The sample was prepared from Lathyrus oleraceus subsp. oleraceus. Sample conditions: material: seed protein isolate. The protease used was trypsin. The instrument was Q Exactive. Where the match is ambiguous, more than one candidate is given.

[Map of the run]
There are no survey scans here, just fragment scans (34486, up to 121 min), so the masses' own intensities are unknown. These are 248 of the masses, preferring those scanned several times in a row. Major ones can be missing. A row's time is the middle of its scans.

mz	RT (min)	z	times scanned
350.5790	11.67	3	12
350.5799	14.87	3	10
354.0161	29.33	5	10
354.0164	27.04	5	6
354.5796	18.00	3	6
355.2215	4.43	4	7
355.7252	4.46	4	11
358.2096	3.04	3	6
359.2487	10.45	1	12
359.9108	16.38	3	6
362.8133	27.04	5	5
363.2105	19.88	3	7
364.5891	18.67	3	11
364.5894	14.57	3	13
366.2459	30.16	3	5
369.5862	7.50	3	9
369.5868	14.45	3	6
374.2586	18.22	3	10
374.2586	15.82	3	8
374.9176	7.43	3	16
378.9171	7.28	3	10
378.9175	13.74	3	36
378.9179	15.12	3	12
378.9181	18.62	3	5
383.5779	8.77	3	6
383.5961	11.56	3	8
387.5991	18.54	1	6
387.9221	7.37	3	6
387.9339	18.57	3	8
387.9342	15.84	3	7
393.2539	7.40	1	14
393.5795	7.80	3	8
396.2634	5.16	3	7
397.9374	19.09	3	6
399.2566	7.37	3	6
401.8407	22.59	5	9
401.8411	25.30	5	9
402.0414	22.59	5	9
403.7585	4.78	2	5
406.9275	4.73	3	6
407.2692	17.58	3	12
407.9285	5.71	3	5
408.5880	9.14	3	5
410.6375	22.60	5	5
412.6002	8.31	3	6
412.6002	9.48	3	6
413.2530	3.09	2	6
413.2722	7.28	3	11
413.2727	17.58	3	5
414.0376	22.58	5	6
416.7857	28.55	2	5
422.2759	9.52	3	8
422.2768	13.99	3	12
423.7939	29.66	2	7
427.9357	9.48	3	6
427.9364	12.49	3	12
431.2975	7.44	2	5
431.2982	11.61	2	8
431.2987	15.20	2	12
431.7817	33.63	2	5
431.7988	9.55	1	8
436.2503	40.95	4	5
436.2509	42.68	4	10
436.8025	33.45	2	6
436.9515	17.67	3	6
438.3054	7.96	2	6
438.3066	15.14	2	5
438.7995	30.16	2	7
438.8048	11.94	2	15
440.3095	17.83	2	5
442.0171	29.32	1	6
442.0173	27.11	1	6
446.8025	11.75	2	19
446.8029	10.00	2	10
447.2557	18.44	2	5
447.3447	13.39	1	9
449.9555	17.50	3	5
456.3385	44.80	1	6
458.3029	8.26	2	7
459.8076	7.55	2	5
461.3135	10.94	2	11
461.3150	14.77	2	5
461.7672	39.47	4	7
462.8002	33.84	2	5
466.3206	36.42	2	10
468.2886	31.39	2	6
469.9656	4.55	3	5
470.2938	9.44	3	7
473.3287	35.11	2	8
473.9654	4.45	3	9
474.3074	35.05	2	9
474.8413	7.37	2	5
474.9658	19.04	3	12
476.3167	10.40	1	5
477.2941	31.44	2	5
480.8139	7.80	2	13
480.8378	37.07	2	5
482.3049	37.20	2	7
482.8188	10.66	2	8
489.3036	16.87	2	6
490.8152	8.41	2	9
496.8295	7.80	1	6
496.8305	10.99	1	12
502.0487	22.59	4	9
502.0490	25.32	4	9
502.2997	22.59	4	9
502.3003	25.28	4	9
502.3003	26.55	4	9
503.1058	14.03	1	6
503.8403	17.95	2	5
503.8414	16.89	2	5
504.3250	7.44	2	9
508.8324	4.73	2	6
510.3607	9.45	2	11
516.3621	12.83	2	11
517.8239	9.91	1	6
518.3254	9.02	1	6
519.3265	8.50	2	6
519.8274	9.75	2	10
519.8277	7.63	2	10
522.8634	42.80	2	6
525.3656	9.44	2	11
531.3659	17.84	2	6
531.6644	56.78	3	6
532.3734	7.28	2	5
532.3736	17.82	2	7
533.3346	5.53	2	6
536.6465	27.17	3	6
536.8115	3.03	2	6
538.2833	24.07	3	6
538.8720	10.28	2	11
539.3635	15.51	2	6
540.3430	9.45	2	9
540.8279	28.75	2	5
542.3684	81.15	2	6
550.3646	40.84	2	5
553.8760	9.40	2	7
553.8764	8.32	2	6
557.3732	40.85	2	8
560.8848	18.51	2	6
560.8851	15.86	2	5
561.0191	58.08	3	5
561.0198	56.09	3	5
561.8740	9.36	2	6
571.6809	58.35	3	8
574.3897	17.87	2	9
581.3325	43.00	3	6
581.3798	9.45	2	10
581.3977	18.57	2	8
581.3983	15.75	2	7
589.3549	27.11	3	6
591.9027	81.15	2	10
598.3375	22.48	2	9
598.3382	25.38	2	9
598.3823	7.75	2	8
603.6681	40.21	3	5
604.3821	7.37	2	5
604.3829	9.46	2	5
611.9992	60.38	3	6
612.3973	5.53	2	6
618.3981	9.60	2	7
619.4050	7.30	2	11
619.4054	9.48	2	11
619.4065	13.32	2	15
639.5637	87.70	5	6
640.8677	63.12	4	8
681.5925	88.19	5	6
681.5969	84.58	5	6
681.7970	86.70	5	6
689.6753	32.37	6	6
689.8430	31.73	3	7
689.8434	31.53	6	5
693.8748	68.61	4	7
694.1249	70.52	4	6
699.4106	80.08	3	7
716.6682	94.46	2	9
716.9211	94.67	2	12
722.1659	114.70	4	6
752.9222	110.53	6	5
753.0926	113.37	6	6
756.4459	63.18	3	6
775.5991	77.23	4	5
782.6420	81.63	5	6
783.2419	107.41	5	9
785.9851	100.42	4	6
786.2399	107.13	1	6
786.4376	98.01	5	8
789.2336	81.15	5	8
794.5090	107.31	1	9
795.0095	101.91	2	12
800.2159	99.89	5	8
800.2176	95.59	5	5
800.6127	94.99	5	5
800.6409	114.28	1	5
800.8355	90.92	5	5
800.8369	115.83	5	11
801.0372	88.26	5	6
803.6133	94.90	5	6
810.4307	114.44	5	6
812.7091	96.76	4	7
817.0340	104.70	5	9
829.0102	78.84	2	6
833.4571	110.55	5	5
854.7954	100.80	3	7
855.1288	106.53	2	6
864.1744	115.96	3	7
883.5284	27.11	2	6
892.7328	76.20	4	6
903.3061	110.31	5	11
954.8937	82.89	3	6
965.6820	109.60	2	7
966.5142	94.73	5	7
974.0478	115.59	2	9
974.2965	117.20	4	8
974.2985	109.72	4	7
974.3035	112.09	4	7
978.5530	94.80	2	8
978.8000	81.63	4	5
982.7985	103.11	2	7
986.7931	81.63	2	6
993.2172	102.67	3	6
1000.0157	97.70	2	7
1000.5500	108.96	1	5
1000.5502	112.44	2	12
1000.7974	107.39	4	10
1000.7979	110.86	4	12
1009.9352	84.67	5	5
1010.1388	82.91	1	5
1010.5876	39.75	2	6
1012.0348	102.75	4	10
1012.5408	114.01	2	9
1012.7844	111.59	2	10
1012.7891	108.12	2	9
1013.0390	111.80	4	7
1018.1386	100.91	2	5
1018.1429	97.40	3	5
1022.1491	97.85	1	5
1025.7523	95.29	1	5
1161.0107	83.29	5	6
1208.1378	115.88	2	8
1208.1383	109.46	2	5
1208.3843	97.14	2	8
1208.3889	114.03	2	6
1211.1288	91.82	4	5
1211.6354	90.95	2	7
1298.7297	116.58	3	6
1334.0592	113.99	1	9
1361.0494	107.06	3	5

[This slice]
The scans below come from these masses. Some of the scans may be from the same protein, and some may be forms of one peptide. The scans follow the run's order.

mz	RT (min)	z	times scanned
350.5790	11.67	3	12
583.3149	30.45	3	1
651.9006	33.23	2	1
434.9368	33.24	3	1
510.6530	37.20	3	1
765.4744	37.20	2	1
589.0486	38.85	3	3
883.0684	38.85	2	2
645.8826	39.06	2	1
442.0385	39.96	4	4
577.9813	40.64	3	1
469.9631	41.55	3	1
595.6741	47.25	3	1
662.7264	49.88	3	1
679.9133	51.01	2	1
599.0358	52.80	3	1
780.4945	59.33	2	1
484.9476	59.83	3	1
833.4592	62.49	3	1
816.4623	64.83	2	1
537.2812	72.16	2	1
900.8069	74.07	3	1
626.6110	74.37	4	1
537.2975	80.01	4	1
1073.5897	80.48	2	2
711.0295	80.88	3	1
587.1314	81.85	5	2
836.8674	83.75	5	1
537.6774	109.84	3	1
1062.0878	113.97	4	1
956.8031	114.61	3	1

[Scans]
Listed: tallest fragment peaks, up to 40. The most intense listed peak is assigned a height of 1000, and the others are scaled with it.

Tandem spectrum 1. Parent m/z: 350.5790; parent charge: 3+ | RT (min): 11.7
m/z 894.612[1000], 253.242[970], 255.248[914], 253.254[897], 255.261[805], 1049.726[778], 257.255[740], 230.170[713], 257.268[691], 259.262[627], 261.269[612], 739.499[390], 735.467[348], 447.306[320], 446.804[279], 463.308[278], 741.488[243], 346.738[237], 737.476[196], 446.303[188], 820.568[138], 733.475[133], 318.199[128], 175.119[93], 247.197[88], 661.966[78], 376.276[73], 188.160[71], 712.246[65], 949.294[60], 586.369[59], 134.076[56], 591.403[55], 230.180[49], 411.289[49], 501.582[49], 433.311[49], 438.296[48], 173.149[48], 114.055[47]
Labelled peaks: none
Sequences that fit: unidentified

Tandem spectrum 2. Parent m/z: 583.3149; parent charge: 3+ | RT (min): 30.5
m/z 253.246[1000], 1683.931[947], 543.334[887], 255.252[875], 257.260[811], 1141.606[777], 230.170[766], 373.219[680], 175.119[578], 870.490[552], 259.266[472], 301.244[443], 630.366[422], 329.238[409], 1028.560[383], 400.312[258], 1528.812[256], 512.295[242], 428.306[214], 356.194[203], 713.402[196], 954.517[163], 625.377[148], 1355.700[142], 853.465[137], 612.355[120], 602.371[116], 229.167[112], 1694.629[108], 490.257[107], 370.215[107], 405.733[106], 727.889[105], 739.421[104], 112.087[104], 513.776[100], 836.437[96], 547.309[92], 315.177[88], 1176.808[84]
Labelled peaks:
immonium R-NH3: 112.087
y1: 175.119
tag ion: 230.170
a1: 301.244
b1: 329.238
y3-NH3: 356.194
y6-NH3^2: 370.215
y3: 373.219
a2: 400.312
b2: 428.306
y4-NH3: 512.295
b3: 543.334
a4: 602.371
b4-H2O: 612.355
y5-NH3: 625.377
b4: 630.366
b5-CH4SO: 713.402
b11-H2O^2: 727.889
y6-NH3: 739.421
y7-NH3: 853.465
y7: 870.490
y8-NH3: 954.517
y10-CH4SO: 1141.606
y12-CH4SO: 1355.700
Sequences that fit: {"[+229.1629]-VVDSM[+15.9949]TNNLRPTR": 0.99}

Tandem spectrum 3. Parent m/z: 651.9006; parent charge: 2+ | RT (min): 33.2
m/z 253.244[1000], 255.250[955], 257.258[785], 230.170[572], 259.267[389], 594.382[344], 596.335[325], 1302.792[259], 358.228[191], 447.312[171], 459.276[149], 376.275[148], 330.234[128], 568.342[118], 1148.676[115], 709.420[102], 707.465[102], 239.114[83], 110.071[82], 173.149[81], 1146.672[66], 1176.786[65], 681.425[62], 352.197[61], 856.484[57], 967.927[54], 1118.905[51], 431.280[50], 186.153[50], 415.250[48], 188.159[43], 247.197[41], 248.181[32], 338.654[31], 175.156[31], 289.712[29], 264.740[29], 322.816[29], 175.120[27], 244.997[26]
Labelled peaks:
immonium H: 110.071
tag ion: 230.170
a1: 330.234
int. THI: 352.197
b1: 358.228
y1: 376.275
a2: 431.280
y2: 447.312
b2: 459.276
a3: 568.342
y3: 594.382
b3: 596.335
a4: 681.425
y4: 707.465
b4: 709.420
b5: 856.484
precursor: 1302.792
Sequences that fit: {"[+229.1629]-QTHIFAK[+229.1629]": 0.99}

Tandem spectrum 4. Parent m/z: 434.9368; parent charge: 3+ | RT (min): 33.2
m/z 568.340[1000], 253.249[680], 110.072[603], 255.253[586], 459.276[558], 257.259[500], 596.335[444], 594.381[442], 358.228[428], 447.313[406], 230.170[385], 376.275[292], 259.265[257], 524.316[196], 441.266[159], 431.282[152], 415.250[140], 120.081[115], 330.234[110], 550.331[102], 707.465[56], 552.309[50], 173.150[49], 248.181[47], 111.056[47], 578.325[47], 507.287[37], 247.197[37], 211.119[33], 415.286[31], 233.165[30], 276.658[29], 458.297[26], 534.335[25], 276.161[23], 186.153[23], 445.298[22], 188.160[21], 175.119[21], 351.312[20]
The same neutral mass as scan 3, in a different charge state and at about the same time. Recurring here: that scan's b1, b2, b3, y1, y2, y3 and y4.
Labelled peaks:
immonium H: 110.072
immonium F: 120.081
tag ion: 230.170
a1: 330.234
b1: 358.228
y1: 376.275
a2: 431.282
b2-H2O: 441.266
y2: 447.313
b2: 459.276
a3: 568.340
b3-H2O: 578.325
y3: 594.381
b3: 596.335
y4: 707.465
Sequences that fit: {"[+229.1629]-QTHIFAK[+229.1629]": 0.99}

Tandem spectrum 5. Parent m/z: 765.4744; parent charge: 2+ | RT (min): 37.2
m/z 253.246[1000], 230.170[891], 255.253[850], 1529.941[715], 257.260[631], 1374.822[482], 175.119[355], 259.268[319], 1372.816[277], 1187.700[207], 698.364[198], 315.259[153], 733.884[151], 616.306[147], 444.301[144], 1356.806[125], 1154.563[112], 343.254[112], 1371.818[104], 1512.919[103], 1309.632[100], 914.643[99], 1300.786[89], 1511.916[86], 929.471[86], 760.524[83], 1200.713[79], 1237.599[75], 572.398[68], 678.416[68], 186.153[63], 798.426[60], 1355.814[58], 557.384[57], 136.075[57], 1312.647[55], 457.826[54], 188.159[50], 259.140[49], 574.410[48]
Labelled peaks:
y1: 175.119
tag ion: 230.170
a1: 315.259
b1: 343.254
b2: 444.301
b4^2: 457.826
b3: 557.384
y5: 616.306
b8^2: 678.416
b4: 914.643
y8: 1187.700
b8: 1355.814
precursor: 1529.941
Sequences that fit: {"[+229.1629]-ITIK[+229.1629]PQTDR": 0.98}

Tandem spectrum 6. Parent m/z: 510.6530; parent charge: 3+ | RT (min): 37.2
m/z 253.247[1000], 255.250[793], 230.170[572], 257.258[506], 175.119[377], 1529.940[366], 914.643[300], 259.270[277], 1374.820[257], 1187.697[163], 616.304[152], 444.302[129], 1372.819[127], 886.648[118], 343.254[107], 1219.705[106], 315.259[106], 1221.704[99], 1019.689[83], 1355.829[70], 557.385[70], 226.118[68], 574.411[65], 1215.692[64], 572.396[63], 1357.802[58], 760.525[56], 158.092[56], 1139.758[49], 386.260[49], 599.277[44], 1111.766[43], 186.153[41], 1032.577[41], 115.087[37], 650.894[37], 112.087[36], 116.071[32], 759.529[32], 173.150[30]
Same neutral mass as scan 5, in a different charge state and at about the same time. Shared peaks include scan 5's b1, b2, b3, b4, b8, y1, y5 and y8.
Labelled peaks:
immonium R-NH3: 112.087
y1-NH3: 158.092
y1: 175.119
tag ion: 230.170
a1: 315.259
b1: 343.254
b2: 444.302
b3: 557.385
int. TIK[+229.1629]: 572.396
y5-NH3: 599.277
y5: 616.304
a4: 886.648
b4: 914.643
a6: 1111.766
b6: 1139.758
y8: 1187.697
b8: 1355.829
precursor: 1529.940
Sequences that fit: {"[+229.1629]-ITIK[+229.1629]PQTDR": 0.99}

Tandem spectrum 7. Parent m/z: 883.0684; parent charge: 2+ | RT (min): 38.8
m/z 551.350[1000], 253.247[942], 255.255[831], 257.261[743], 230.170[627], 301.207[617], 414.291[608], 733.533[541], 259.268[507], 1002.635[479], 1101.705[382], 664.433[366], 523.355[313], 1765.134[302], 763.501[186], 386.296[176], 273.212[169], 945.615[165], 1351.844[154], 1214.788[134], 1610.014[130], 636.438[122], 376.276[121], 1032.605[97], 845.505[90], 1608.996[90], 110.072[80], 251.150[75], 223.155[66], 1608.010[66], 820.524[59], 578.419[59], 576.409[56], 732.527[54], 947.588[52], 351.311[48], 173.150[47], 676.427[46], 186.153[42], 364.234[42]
Labelled peaks:
immonium H: 110.072
int. LH-CO: 223.155
tag ion: 230.170
int. LH: 251.150
a1: 273.212
b1: 301.207
int. LHI: 364.234
y1: 376.276
a2: 386.296
b2: 414.291
a3: 523.355
b3: 551.350
a4: 636.438
b4: 664.433
y8^2: 676.427
y2: 733.533
b5: 763.501
b6: 820.524
y4: 945.615
y5: 1002.635
b8: 1032.605
y6: 1101.705
y7: 1214.788
y8: 1351.844
precursor: 1765.134
Sequences that fit: {"[+229.1629]-ALHIVGPDK[+229.1629]K[+229.1629]": 0.99}

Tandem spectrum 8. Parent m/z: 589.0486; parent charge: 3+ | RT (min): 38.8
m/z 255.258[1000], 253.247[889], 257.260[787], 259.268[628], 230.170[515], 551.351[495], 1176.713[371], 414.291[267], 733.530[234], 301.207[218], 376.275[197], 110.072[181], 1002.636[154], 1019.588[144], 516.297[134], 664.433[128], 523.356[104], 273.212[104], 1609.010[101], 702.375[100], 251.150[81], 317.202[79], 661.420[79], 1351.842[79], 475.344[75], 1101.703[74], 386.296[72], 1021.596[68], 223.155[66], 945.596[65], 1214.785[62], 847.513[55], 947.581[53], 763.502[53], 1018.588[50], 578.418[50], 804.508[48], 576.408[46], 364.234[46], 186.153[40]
The same neutral mass as scan 7, at another charge and at about the same time. Shared peaks include scan 7's b4, b5, y1, y2, y5, y6, y7 and y8.
Labelled peaks:
immonium H: 110.072
tag ion: 230.170
a1: 273.212
b1: 301.207
int. LHI: 364.234
y1: 376.275
a2: 386.296
b2: 414.291
a3: 523.356
b3: 551.351
b4: 664.433
y2: 733.530
b5: 763.502
y5: 1002.636
y6: 1101.703
y7: 1214.785
y8: 1351.842
Sequences that fit: {"[+229.1629]-ALHIVGPDK[+229.1629]K[+229.1629]": 0.99}

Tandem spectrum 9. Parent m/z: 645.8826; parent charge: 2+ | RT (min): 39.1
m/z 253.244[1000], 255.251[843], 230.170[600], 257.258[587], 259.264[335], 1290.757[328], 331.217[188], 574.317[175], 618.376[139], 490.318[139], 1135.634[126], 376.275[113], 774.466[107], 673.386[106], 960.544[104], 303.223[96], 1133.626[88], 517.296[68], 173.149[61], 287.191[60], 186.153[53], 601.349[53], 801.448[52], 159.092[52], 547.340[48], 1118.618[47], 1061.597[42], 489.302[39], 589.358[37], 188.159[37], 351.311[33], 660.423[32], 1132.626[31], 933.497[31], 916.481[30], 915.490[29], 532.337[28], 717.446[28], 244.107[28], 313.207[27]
Labelled peaks:
immonium W: 159.092
tag ion: 230.170
a1: 303.223
b1: 331.217
y1: 376.275
a2: 489.302
y2: 490.318
b2: 517.296
b3: 574.317
y3-NH3: 601.349
y3: 618.376
b4: 673.386
y4: 717.446
y5: 774.466
b5: 801.448
b6: 915.490
y6: 960.544
precursor: 1290.757
Sequences that fit: {"[+229.1629]-TWGVQNK[+229.1629]": 0.99}

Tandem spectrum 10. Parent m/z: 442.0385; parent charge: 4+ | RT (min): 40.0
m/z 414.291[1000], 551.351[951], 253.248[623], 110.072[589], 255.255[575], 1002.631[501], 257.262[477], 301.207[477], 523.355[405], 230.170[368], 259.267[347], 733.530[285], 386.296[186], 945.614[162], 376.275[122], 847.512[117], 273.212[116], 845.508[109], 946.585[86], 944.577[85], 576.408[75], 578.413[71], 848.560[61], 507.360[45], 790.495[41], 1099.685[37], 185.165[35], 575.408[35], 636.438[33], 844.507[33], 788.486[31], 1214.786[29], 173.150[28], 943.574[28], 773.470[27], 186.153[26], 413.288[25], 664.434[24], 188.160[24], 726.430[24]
Same neutral mass as scan 8, at another charge. The peaks in common include that scan's b1, b2, b3, b4, y1, y2, y5 and y7.
Labelled peaks:
immonium H: 110.072
tag ion: 230.170
a1: 273.212
b1: 301.207
y1: 376.275
a2: 386.296
b2: 414.291
a3: 523.355
b3: 551.351
a4: 636.438
b4: 664.434
y2: 733.530
y3: 848.560
y4: 945.614
y5: 1002.631
y7: 1214.786
Sequences that fit: {"[+229.1629]-ALHIVGPDK[+229.1629]K[+229.1629]": 0.99}

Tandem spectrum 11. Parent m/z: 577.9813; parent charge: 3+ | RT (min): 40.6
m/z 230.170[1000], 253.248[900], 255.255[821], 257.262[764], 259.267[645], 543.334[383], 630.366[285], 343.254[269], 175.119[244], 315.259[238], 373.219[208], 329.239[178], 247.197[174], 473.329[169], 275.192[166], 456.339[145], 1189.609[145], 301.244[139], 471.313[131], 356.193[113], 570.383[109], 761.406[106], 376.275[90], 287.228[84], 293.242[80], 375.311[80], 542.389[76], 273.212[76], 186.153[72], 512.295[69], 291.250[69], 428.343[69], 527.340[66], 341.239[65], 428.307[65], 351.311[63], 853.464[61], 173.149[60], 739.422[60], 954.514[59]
Compared with scan 2, the neutral mass is about 16.00 Da lighter. The peaks in common include that scan's b1, b2, b3, b4, y1 and y3.
Labelled peaks:
y1: 175.119
tag ion: 230.170
a1: 301.244
b1: 329.239
y3-NH3: 356.193
y3: 373.219
b2: 428.307
y4-NH3: 512.295
b3: 543.334
b4: 630.366
y6-NH3: 739.422
b5: 761.406
y7-NH3: 853.464
y8-NH3: 954.514
y10: 1189.609
Sequences that fit: {"[+229.1629]-VVDSMTNNLRPTR": 0.90}

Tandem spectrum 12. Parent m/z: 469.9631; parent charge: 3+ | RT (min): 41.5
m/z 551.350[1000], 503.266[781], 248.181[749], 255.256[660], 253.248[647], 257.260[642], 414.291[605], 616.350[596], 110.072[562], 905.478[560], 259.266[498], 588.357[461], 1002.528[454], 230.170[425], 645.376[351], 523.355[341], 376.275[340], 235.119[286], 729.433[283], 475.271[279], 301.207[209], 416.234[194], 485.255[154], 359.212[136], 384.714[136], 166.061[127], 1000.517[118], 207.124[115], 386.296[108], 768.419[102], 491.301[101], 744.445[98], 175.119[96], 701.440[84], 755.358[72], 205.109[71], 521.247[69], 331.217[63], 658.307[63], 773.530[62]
Against scan 7, the neutral mass is about 357.25 Da lighter. Shared peaks include that scan's b1, b2, b3 and y1. Moved by the same mass: scan 7's y4 to 588.357 (y3 here), y5 to 645.376 (y4 here), y6 to 744.445 (y5 here).
Labelled peaks:
immonium H: 110.072
tag ion: 230.170
b1: 301.207
y1: 376.275
a2: 386.296
b2: 414.291
y2: 491.301
a3: 523.355
b3: 551.350
y3: 588.357
y4: 645.376
y5: 744.445
Sequences that fit: {"[+229.1629]-ALHIVGPDK[+229.1629]": 0.99}

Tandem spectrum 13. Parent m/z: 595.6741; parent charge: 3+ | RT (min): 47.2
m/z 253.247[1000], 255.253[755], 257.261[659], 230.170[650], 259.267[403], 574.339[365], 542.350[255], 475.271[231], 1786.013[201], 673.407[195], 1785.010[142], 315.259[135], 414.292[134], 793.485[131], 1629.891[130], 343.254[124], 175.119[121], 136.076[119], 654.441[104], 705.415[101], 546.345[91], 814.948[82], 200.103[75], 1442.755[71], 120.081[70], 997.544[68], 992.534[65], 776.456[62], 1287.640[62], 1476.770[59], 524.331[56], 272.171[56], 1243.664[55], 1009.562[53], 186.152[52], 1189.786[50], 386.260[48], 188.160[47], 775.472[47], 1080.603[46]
Labelled peaks:
immonium F: 120.081
immonium Y: 136.076
y1: 175.119
tag ion: 230.170
a1: 315.259
b1: 343.254
b2: 414.292
b3: 542.350
b4: 705.415
y4-H2O: 775.472
b5: 776.456
y4: 793.485
b7: 992.534
y6: 1009.562
y7: 1080.603
y8: 1243.664
y10: 1442.755
precursor: 1785.010
precursor+i: 1786.013
Sequences that fit: {"[+229.1629]-IAQYASEFNK[+229.1629]R": 0.99}

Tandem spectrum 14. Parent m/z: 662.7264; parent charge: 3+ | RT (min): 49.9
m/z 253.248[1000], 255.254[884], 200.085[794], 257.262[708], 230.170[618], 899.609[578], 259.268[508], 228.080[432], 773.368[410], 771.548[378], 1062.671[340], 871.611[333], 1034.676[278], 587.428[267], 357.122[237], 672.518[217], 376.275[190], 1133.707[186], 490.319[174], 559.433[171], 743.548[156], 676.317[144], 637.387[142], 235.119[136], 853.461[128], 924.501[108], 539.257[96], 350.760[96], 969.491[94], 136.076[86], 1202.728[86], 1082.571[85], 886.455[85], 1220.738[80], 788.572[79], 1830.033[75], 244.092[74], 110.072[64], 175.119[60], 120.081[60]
Labelled peaks:
immonium F: 120.081
immonium Y: 136.076
tag ion: 230.170
b2^2: 350.760
y1: 376.275
y2: 490.319
a1: 559.433
b1: 587.428
y3: 637.387
a2: 672.518
a3: 743.548
b3: 771.548
y5: 853.461
a4: 871.611
b4: 899.609
y6: 924.501
a5: 1034.676
b5: 1062.671
b6: 1133.707
b7-H2O: 1202.728
b7: 1220.738
Sequences that fit: {"[+229.1629]-K[+229.1629]IAQYASEFNK[+229.1629]": 0.99}

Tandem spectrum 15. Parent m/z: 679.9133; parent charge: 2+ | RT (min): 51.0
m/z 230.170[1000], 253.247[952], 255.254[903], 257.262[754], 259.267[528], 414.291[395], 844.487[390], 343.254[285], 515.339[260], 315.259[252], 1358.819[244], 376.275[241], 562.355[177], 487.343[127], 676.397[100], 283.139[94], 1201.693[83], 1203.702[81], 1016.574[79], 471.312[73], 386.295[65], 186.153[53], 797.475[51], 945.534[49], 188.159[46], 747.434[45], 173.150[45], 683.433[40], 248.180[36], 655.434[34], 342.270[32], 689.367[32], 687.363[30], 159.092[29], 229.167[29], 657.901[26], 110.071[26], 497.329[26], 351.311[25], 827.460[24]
Labelled peaks:
immonium W: 159.092
tag ion: 230.170
int. PAN: 283.139
a1: 315.259
b1: 343.254
y1: 376.275
a2: 386.295
b2: 414.291
a3: 487.343
b3-H2O: 497.329
b3: 515.339
y2: 562.355
a5: 655.434
y3: 676.397
b5: 683.433
y4: 747.434
b6: 797.475
y5-NH3: 827.460
y5: 844.487
y6: 945.534
y7: 1016.574
precursor: 1358.819
Sequences that fit: {"[+229.1629]-IATPANWK[+229.1629]": 0.99}

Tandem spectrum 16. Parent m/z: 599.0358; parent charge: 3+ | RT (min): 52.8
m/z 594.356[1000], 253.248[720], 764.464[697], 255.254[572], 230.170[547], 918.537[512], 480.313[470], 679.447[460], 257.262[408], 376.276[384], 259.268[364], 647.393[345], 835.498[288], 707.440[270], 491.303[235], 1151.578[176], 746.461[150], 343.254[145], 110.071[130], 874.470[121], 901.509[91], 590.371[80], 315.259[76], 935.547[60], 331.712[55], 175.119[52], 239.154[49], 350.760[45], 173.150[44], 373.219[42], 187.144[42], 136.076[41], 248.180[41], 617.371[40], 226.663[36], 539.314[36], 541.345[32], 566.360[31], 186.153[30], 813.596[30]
Labelled peaks:
immonium H: 110.071
tag ion: 230.170
a1: 315.259
b1: 343.254
y1: 376.276
b2: 480.313
y2: 491.303
a3: 566.360
y3: 590.371
b3: 594.356
y4: 647.393
a4: 679.447
b4: 707.440
y5: 746.461
b5: 764.464
b6: 835.498
b7-H2O: 918.537
Sequences that fit: {"[+229.1629]-IHNIGATLVGVDK[+229.1629]": 0.99}

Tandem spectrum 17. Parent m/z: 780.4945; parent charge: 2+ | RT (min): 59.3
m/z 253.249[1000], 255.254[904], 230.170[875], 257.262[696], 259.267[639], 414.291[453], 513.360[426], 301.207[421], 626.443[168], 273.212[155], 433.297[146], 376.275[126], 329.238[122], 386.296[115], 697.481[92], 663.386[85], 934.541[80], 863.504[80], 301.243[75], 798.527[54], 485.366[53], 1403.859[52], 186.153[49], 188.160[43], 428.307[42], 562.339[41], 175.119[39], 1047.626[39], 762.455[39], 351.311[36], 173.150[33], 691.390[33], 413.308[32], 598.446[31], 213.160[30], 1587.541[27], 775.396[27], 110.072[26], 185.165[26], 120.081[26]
Labelled peaks:
tag ion: 230.170
a1: 273.212
b1: 301.207
y1: 376.275
a2: 386.296
b2: 414.291
y2: 433.297
a3: 485.366
b3: 513.360
y3: 562.339
a4: 598.446
b4: 626.443
y4: 663.386
b5: 697.481
y5: 762.455
b6: 798.527
y6: 863.504
y7: 934.541
y8: 1047.626
Sequences that fit: {"[+229.1629]-AIVIATVTEGK[+229.1629]": 0.75, "another sequence or form": 0.25}

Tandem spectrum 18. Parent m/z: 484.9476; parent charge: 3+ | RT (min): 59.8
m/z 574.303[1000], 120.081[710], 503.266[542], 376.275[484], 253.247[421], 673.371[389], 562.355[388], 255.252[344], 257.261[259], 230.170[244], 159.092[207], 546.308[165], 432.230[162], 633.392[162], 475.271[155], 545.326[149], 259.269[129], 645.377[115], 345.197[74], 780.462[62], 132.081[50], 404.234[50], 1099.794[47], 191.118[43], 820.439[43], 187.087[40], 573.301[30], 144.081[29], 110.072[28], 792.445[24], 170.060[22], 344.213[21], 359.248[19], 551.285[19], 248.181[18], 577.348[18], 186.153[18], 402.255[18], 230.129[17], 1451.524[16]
Labelled peaks:
immonium F: 120.081
immonium W: 159.092
tag ion: 230.170
b1: 345.197
y1-NH3: 359.248
y1: 376.275
a2: 404.234
b2: 432.230
a3: 475.271
b3: 503.266
y2-NH3: 545.326
y8-NH3^2: 546.308
y2: 562.355
b4: 574.303
y3: 633.392
a5: 645.377
b5: 673.371
y4: 780.462
a6: 792.445
b6: 820.439
Sequences that fit: {"[+229.1629]-DSAAVFAWK[+229.1629]": 0.99}

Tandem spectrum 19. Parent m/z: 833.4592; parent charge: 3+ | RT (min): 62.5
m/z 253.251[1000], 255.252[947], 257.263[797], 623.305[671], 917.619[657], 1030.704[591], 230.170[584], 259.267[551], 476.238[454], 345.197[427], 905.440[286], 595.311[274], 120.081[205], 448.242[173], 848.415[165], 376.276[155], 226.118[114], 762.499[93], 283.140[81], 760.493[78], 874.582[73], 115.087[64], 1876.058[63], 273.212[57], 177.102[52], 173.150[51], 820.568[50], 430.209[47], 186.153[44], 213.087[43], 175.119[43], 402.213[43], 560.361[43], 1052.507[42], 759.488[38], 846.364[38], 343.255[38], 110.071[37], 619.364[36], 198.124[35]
Labelled peaks:
immonium F: 120.081
int. PQ-CO: 198.124
int. PQ: 226.118
tag ion: 230.170
int. PQG: 283.140
b1: 345.197
y1: 376.276
int. FPQG: 430.209
a2: 448.242
b2: 476.238
a3: 595.311
b3: 623.305
y3: 820.568
b5: 848.415
b6: 905.440
y4: 917.619
y5: 1030.704
b7: 1052.507
y13: 1876.058
Sequences that fit: {"[+229.1629]-DMFPQGFETADLPSK[+229.1629]K[+229.1629]": 0.99}

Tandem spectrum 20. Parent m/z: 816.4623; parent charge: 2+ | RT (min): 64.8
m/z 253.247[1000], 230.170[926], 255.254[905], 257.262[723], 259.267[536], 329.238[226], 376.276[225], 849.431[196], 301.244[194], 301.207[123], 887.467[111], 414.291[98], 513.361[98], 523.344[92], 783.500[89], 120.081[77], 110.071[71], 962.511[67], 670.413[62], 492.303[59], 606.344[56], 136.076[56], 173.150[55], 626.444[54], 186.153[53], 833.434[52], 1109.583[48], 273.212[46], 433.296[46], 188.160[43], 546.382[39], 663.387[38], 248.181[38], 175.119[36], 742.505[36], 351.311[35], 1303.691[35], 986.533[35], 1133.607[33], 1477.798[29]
Labelled peaks:
immonium F: 120.081
immonium Y: 136.076
tag ion: 230.170
a1: 301.244
b1: 329.238
y1: 376.276
b2: 492.303
y2: 523.344
b3: 606.344
y3: 670.413
y4: 783.500
b5: 849.431
b6: 962.511
b7: 1109.583
y8: 1303.691
Sequences that fit: {"[+229.1629]-VYNQDLFFK[+229.1629]": 0.99}

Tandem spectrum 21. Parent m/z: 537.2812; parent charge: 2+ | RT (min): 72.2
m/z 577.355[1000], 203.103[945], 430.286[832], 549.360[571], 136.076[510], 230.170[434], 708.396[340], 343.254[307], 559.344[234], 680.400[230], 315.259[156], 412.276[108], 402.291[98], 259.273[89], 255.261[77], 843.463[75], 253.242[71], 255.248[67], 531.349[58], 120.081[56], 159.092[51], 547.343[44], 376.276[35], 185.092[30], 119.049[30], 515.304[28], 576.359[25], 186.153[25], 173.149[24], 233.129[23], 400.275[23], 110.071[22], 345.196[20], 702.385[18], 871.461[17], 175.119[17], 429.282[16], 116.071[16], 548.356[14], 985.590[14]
Labelled peaks:
immonium F: 120.081
immonium Y: 136.076
y2-H2O: 185.092
y2: 203.103
tag ion: 230.170
a1: 315.259
b1: 343.254
a2: 402.291
b2-H2O: 412.276
b2: 430.286
a3: 549.360
b3-H2O: 559.344
b3: 577.355
a4: 680.400
b4: 708.396
a5: 843.463
b5: 871.461
Sequences that fit: {"[+229.1629]-LSFMYPS": 0.90}

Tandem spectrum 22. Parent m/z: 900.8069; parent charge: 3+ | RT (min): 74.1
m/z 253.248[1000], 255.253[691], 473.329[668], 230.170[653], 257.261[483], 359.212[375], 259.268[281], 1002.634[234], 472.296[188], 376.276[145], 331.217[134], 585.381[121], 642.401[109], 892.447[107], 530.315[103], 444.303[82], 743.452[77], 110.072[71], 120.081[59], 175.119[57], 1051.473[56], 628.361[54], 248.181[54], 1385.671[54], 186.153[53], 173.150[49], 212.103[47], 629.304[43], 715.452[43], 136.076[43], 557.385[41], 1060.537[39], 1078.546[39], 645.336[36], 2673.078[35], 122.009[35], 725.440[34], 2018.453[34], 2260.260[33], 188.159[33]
Labelled peaks:
tag ion: 230.170
a1: 331.217
b1: 359.212
y1: 376.276
a2: 444.303
b2: 472.296
y2: 473.329
int. DGK[+229.1629]: 530.315
a3: 557.385
b3: 585.381
b4: 642.401
int. DGK[+229.1629]D: 645.336
a5: 715.452
b5-H2O: 725.440
b5: 743.452
b6: 892.447
y5: 1002.634
b8-H2O: 1060.537
b8: 1078.546
Sequences that fit: {"[+229.1629]-EILGTC[+45.9877]VSVGC[+45.9877]TVDGK[+229.1629]DPK[+229.1629]": 0.90}

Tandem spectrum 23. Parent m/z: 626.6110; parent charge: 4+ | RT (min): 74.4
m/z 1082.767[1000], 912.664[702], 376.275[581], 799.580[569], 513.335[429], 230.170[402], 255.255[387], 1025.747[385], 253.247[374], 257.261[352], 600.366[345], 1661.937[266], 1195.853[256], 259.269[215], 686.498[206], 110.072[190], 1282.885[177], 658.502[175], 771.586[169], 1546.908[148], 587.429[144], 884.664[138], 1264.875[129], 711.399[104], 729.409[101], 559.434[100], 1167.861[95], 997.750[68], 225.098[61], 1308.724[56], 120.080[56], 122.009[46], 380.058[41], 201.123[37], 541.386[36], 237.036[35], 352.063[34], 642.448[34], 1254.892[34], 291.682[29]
Labelled peaks:
immonium H: 110.072
int. LS: 201.123
int. SH: 225.098
tag ion: 230.170
int. SC[+45.9877]: 237.036
y3-H2O^2: 291.682
int. SC[+45.9877]D: 352.063
y1: 376.275
int. C[+45.9877]DD: 380.058
y2: 513.335
a1: 559.434
b1: 587.429
y3: 600.366
a2: 658.502
b2: 686.498
y4-H2O: 711.399
y4: 729.409
a3: 771.586
b3: 799.580
a4: 884.664
b4: 912.664
a5: 997.750
b5: 1025.747
b6: 1082.767
a7: 1167.861
b7: 1195.853
a8: 1254.892
b8-H2O: 1264.875
b8: 1282.885
b10: 1546.908
b11: 1661.937
Sequences that fit: {"[+229.1629]-K[+229.1629]VLLLGLSC[+45.9877]DDLESHK[+229.1629]": 0.90}

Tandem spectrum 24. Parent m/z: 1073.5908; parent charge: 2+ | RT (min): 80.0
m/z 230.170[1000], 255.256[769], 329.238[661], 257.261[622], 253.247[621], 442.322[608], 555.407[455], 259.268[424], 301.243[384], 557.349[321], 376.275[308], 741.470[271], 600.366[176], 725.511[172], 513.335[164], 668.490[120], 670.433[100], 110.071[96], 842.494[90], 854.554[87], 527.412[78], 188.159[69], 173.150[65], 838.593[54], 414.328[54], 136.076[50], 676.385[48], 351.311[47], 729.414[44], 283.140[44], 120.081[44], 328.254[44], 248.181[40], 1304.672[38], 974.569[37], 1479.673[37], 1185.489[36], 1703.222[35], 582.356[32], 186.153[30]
Compared with scan 23, this peptide measures about 357.25 Da lighter. Recurring here: that scan's y1, y2, y3 and y4. Shifted by that mass: that scan's b3 to 442.322 (b2 here), b4 to 555.407 (b3 here), b5 to 668.490 (b4 here), b6 to 725.511 (b5 here), b7 to 838.593 (b6 here).
Labelled peaks:
immonium H: 110.071
tag ion: 230.170
a1: 301.243
b1: 329.238
y1: 376.275
a2: 414.328
b2: 442.322
y2: 513.335
a3: 527.412
b3: 555.407
y3-H2O: 582.356
y3: 600.366
b4: 668.490
b5: 725.511
y4: 729.414
b6: 838.593
y5: 842.494
b10: 1304.672
Sequences that fit: {"[+229.1629]-VLLLGLSC[+45.9877]DDLESHK[+229.1629]": 0.90}

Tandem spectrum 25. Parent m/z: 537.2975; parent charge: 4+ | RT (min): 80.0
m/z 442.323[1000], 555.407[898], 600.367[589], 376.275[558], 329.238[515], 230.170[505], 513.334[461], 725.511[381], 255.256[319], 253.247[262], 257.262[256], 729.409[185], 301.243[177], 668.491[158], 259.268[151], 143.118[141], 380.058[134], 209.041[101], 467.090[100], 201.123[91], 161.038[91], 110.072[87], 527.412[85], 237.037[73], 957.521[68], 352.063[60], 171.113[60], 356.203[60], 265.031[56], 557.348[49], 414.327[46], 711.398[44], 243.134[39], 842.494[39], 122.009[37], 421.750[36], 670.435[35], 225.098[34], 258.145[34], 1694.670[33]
Same neutral mass as scan 24, in a different charge state and at about the same time. The peaks in common include scan 24's b3, b4, b5, y1, y2, y3, y4 and y5.
Labelled peaks:
immonium H: 110.072
int. LG-CO: 143.118
int. LG: 171.113
int. LS: 201.123
int. SC[+45.9877]-CO: 209.041
int. SH: 225.098
tag ion: 230.170
int. SC[+45.9877]: 237.037
int. LE: 243.134
int. GLS: 258.145
int. C[+45.9877]D: 265.031
a1: 301.243
b1: 329.238
int. SC[+45.9877]D: 352.063
y4-H2O^2: 356.203
y1: 376.275
int. C[+45.9877]DD: 380.058
a2: 414.327
y5^2: 421.750
b2: 442.323
int. SC[+45.9877]DD: 467.090
y2: 513.334
a3: 527.412
b3: 555.407
y3: 600.367
b4: 668.491
y4-H2O: 711.398
b5: 725.511
y4: 729.409
y5: 842.494
y6: 957.521
Sequences that fit: {"[+229.1629]-VLLLGLSC[+45.9877]DDLESHK[+229.1629]": 0.90}

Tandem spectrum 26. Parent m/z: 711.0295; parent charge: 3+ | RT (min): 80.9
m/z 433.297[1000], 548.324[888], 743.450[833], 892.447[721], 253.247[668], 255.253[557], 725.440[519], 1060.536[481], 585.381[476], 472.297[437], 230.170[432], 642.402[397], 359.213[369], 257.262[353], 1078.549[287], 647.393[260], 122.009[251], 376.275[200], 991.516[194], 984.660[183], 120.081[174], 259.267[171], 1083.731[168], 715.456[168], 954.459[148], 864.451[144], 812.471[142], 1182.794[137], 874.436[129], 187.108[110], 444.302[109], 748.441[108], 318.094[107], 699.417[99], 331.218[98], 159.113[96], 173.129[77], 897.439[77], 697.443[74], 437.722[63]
Relative to scan 22, the neutral mass is about 569.33 Da lighter. Shared peaks include that scan's b1, b2, b3, b4, b5, b6, b8 and y1. Shifted by that mass: that scan's y5 to 433.297 (y2 here).
Labelled peaks:
int. VS-CO: 159.113
int. VS: 187.108
tag ion: 230.170
a1: 331.218
b1: 359.213
y1: 376.275
y2: 433.297
a2: 444.302
b2: 472.297
y3: 548.324
b3: 585.381
b4: 642.402
y4: 647.393
a5: 715.456
b5-H2O: 725.440
b5: 743.450
y5: 748.441
a6: 864.451
b6-H2O: 874.436
b6: 892.447
y6: 897.439
y7: 954.459
b7: 991.516
b8-H2O: 1060.536
b8: 1078.549
Sequences that fit: {"[+229.1629]-EILGTC[+45.9877]VSVGC[+45.9877]TVDGK[+229.1629]": 0.90}

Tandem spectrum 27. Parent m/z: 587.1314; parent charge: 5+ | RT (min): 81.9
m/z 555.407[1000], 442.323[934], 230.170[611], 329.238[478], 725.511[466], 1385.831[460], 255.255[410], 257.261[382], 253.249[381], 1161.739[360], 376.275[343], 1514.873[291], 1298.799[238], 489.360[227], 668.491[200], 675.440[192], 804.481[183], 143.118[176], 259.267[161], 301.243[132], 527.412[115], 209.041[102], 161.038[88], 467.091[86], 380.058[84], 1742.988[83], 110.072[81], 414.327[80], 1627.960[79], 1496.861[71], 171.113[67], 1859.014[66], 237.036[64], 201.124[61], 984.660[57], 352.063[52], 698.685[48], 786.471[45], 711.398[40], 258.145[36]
Compared with scan 24, the neutral mass is about 785.45 Da heavier. Recurring here: scan 24's b1, b2, b3, b4, b5 and y1. Moved by the same mass: that scan's y2 to 1298.799 (y6 here), y3 to 1385.831 (y7 here), y4 to 1514.873 (y8 here), y5 to 1627.960 (y9 here).
Labelled peaks:
immonium H: 110.072
int. LG-CO: 143.118
int. LG: 171.113
int. LS: 201.124
int. SC[+45.9877]-CO: 209.041
tag ion: 230.170
int. SC[+45.9877]: 237.036
int. GLS: 258.145
a1: 301.243
b1: 329.238
int. SC[+45.9877]D: 352.063
y1: 376.275
int. C[+45.9877]DD: 380.058
a2: 414.327
b2: 442.323
int. SC[+45.9877]DD: 467.091
y2: 489.360
a3: 527.412
b3: 555.407
b4: 668.491
y3: 675.440
y13^3: 698.685
int. ESHK[+229.1629]: 711.398
b5: 725.511
y4-H2O: 786.471
y4: 804.481
y5: 1161.739
y6: 1298.799
y7: 1385.831
y8-H2O: 1496.861
y8: 1514.873
y9: 1627.960
y10: 1742.988
Sequences that fit: {"[+229.1629]-VLLLGLSC[+45.9877]DDLESHK[+229.1629]EWIK[+229.1629]": 0.90}

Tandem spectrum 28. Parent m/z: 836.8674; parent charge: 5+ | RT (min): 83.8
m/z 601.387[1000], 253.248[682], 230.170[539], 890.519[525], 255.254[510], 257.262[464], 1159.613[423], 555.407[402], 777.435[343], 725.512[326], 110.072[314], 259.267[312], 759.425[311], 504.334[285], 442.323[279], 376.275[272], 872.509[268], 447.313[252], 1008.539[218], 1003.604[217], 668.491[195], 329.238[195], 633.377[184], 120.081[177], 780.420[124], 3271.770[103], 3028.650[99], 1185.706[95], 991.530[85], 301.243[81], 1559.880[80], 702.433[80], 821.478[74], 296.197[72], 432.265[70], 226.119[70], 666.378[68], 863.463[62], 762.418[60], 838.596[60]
Against scan 27, the neutral mass is about 1248.68 Da heavier. Recurring here: scan 27's b1, b2, b3, b4, b5 and y1.
Labelled peaks:
immonium H: 110.072
int. PGA: 226.119
tag ion: 230.170
a1: 301.243
b1: 329.238
y1: 376.275
b2: 442.323
y2: 447.313
y3: 504.334
b3: 555.407
y4: 601.387
b4: 668.491
y5: 702.433
b5: 725.512
y6-H2O: 821.478
b6: 838.596
b20: 3028.650
Sequences that fit: {"[+229.1629]-VLLLGLSC[+45.9877]DDLESHK[+229.1629]EWIK[+229.1629]DIEAHTPGAK[+229.1629]": 0.90}

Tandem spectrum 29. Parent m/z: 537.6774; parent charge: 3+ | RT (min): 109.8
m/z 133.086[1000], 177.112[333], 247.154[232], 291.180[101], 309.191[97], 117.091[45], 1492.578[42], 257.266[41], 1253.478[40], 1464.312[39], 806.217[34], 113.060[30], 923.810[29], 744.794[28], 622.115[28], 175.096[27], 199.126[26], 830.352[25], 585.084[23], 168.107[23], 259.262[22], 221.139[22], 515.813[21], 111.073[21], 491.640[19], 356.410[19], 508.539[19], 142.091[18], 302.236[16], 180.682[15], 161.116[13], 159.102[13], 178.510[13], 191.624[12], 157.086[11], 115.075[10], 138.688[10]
Labelled peaks: none
Sequences that fit: unidentified

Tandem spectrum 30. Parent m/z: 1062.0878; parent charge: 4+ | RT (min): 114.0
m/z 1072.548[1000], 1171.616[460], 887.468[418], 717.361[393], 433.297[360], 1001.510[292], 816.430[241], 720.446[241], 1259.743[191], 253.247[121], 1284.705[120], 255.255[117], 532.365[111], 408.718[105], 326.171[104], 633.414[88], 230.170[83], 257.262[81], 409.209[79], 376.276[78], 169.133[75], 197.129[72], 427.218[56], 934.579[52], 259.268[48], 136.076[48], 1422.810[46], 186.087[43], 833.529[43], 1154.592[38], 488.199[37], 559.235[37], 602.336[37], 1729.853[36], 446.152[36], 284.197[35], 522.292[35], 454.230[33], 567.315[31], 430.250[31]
Labelled peaks:
immonium Y: 136.076
int. PV-CO: 169.133
int. AN: 186.087
int. PV: 197.129
tag ion: 230.170
int. AVL: 284.197
int. PVE: 326.171
y1: 376.276
int. PVET: 427.218
b2: 430.250
y2: 433.297
y3: 532.365
b4: 602.336
y4: 633.414
b5: 717.361
y5: 720.446
b6: 816.430
y6: 833.529
b7: 887.468
y7: 934.579
b8: 1001.510
b9: 1072.548
b10-NH3: 1154.592
b10: 1171.616
y10: 1259.743
b11: 1284.705
y11: 1422.810
b16: 1729.853
Sequences that fit: {"[+229.1629]-AEATDVANAVLDGSDAILLGAETLIGLYPVETISTVGK[+229.1629]": 0.99}

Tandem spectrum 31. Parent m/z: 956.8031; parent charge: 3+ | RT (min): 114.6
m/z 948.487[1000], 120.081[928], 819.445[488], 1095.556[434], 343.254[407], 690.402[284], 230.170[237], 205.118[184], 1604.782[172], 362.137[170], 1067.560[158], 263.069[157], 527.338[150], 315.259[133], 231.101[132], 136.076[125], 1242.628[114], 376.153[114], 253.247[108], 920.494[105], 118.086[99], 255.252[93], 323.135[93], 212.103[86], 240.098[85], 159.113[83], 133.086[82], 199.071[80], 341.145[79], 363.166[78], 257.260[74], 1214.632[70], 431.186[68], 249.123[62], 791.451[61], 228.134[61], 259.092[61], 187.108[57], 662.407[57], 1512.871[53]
Labelled peaks:
y1: 118.086
immonium F: 120.081
immonium Y: 136.076
y2-H2O: 187.108
y2: 205.118
int. VQ: 228.134
tag ion: 230.170
int. FT: 249.123
int. EE: 259.092
int. M[+15.9949]D: 263.069
a1: 315.259
b1: 343.254
int. M[+15.9949]DV: 362.137
int. FTN: 363.166
int. LM[+15.9949]D: 376.153
b3: 527.338
a4: 662.407
b4: 690.402
a5: 791.451
b5: 819.445
a6: 920.494
b6: 948.487
a7: 1067.560
b7: 1095.556
a8: 1214.632
b8: 1242.628
b11: 1604.782
Sequences that fit: {"[+229.1629]-LPSYEEFFTNFLM[+15.9949]DVVQQTESV": 0.90}

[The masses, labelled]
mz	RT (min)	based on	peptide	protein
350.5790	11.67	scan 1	unassigned	-
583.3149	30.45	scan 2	[+229.1629]-VVDSM[+15.9949]TNNLRPTR	Pyruvate kinase (A0A9D5A6L6)
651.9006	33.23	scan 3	[+229.1629]-QTHIFAK[+229.1629]	Pyruvate kinase (A0A9D5A6L6)
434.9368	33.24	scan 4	[+229.1629]-QTHIFAK[+229.1629]	Pyruvate kinase (A0A9D5A6L6)
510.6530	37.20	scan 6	[+229.1629]-ITIK[+229.1629]PQTDR	Adenosylhomocysteinase (A0A9D4WQ43)
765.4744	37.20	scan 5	[+229.1629]-ITIK[+229.1629]PQTDR	Adenosylhomocysteinase (A0A9D4WQ43)
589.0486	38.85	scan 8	[+229.1629]-ALHIVGPDK[+229.1629]K[+229.1629]	thioredoxin-dependent peroxiredoxin (A0A9D4ZWX1)
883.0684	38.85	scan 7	[+229.1629]-ALHIVGPDK[+229.1629]K[+229.1629]	thioredoxin-dependent peroxiredoxin (A0A9D4ZWX1)
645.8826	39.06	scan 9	[+229.1629]-TWGVQNK[+229.1629]	Pyruvate kinase (A0A9D5A6L6)
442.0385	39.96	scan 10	[+229.1629]-ALHIVGPDK[+229.1629]K[+229.1629]	thioredoxin-dependent peroxiredoxin (A0A9D4ZWX1)
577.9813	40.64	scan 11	[+229.1629]-VVDSMTNNLRPTR	Pyruvate kinase (A0A9D5A6L6)
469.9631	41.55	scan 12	[+229.1629]-ALHIVGPDK[+229.1629]	thioredoxin-dependent peroxiredoxin (A0A9D4ZWX1)
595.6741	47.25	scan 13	[+229.1629]-IAQYASEFNK[+229.1629]R	thioredoxin-dependent peroxiredoxin (A0A9D4ZWX1)
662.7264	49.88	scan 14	[+229.1629]-K[+229.1629]IAQYASEFNK[+229.1629]	thioredoxin-dependent peroxiredoxin (A0A9D4ZWX1)
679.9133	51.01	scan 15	[+229.1629]-IATPANWK[+229.1629]	thioredoxin-dependent peroxiredoxin (A0A9D4ZWX1)
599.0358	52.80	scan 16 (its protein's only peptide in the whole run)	[+229.1629]-IHNIGATLVGVDK[+229.1629]	Protein SCAI (A0A9D5BF66) (rests on one peptide)
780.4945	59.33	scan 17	[+229.1629]-AIVIATVTEGK[+229.1629] (uncertain)	-
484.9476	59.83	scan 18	[+229.1629]-DSAAVFAWK[+229.1629]	Adenosylhomocysteinase (A0A9D4WQ43)
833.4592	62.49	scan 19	[+229.1629]-DMFPQGFETADLPSK[+229.1629]K[+229.1629]	thioredoxin-dependent peroxiredoxin (A0A9D4ZWX1)
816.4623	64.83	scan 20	[+229.1629]-VYNQDLFFK[+229.1629]	Pyruvate kinase (A0A9D5A6L6)
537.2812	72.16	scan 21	[+229.1629]-LSFMYPS	thioredoxin-dependent peroxiredoxin (A0A9D4ZWX1)
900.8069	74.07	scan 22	[+229.1629]-EILGTC[+45.9877]VSVGC[+45.9877]TVDGK[+229.1629]DPK[+229.1629]	60S ribosomal protein L12-3 (A0A9D4VX85)
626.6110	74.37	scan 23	[+229.1629]-K[+229.1629]VLLLGLSC[+45.9877]DDLESHK[+229.1629]	thioredoxin-dependent peroxiredoxin (A0A9D4ZWX1)
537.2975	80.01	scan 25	[+229.1629]-VLLLGLSC[+45.9877]DDLESHK[+229.1629]	thioredoxin-dependent peroxiredoxin (A0A9D4ZWX1)
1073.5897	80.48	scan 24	[+229.1629]-VLLLGLSC[+45.9877]DDLESHK[+229.1629]	thioredoxin-dependent peroxiredoxin (A0A9D4ZWX1)
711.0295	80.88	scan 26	[+229.1629]-EILGTC[+45.9877]VSVGC[+45.9877]TVDGK[+229.1629]	60S ribosomal protein L12-3 (A0A9D4VX85)
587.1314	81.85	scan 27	[+229.1629]-VLLLGLSC[+45.9877]DDLESHK[+229.1629]EWIK[+229.1629]	thioredoxin-dependent peroxiredoxin (A0A9D4ZWX1)
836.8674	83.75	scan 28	[+229.1629]-VLLLGLSC[+45.9877]DDLESHK[+229.1629]EWIK[+229.1629]DIEAHTPGAK[+229.1629]	thioredoxin-dependent peroxiredoxin (A0A9D4ZWX1)
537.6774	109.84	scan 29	unassigned	-
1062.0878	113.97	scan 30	[+229.1629]-AEATDVANAVLDGSDAILLGAETLIGLYPVETISTVGK[+229.1629]	Pyruvate kinase (A0A9D5A6L6)
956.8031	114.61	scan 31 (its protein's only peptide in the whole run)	[+229.1629]-LPSYEEFFTNFLM[+15.9949]DVVQQTESV	inositol-1,3,4-trisphosphate 5/6-kinase (A0A9D4XB81) (rests on one peptide)

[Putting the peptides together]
- Scans 2, 3, 4, 9, 11, 20 and 30: 5 peptides of Pyruvate kinase (KIW84_064783, A0A9D5A6L6). These scans cover residues 214-220, 249-255, 314-364 and 372-380 of its 526 residues.
- Scans 5, 6 and 18: 2 peptides of Adenosylhomocysteinase (KIW84_052966, A0A9D4WQ43). These scans cover residues 102-110 and 369-377 of its 485 residues.
- Scans 7, 8, 10, 12, 13, 14, 15, 19, 21, 23, 24, 25, 27 and 28: 11 peptides of thioredoxin-dependent peroxiredoxin (KIW84_072235, A0A9D4ZWX1). These scans cover residues 62-103, 138-147, 150-156, 180-187 and 205-220 of its 228 residues.
- Scans 22 and 26: 2 peptides of 60S ribosomal protein L12-3 (KIW84_057711, A0A9D4VX85). These scans cover residues 132-150 of its 166 residues.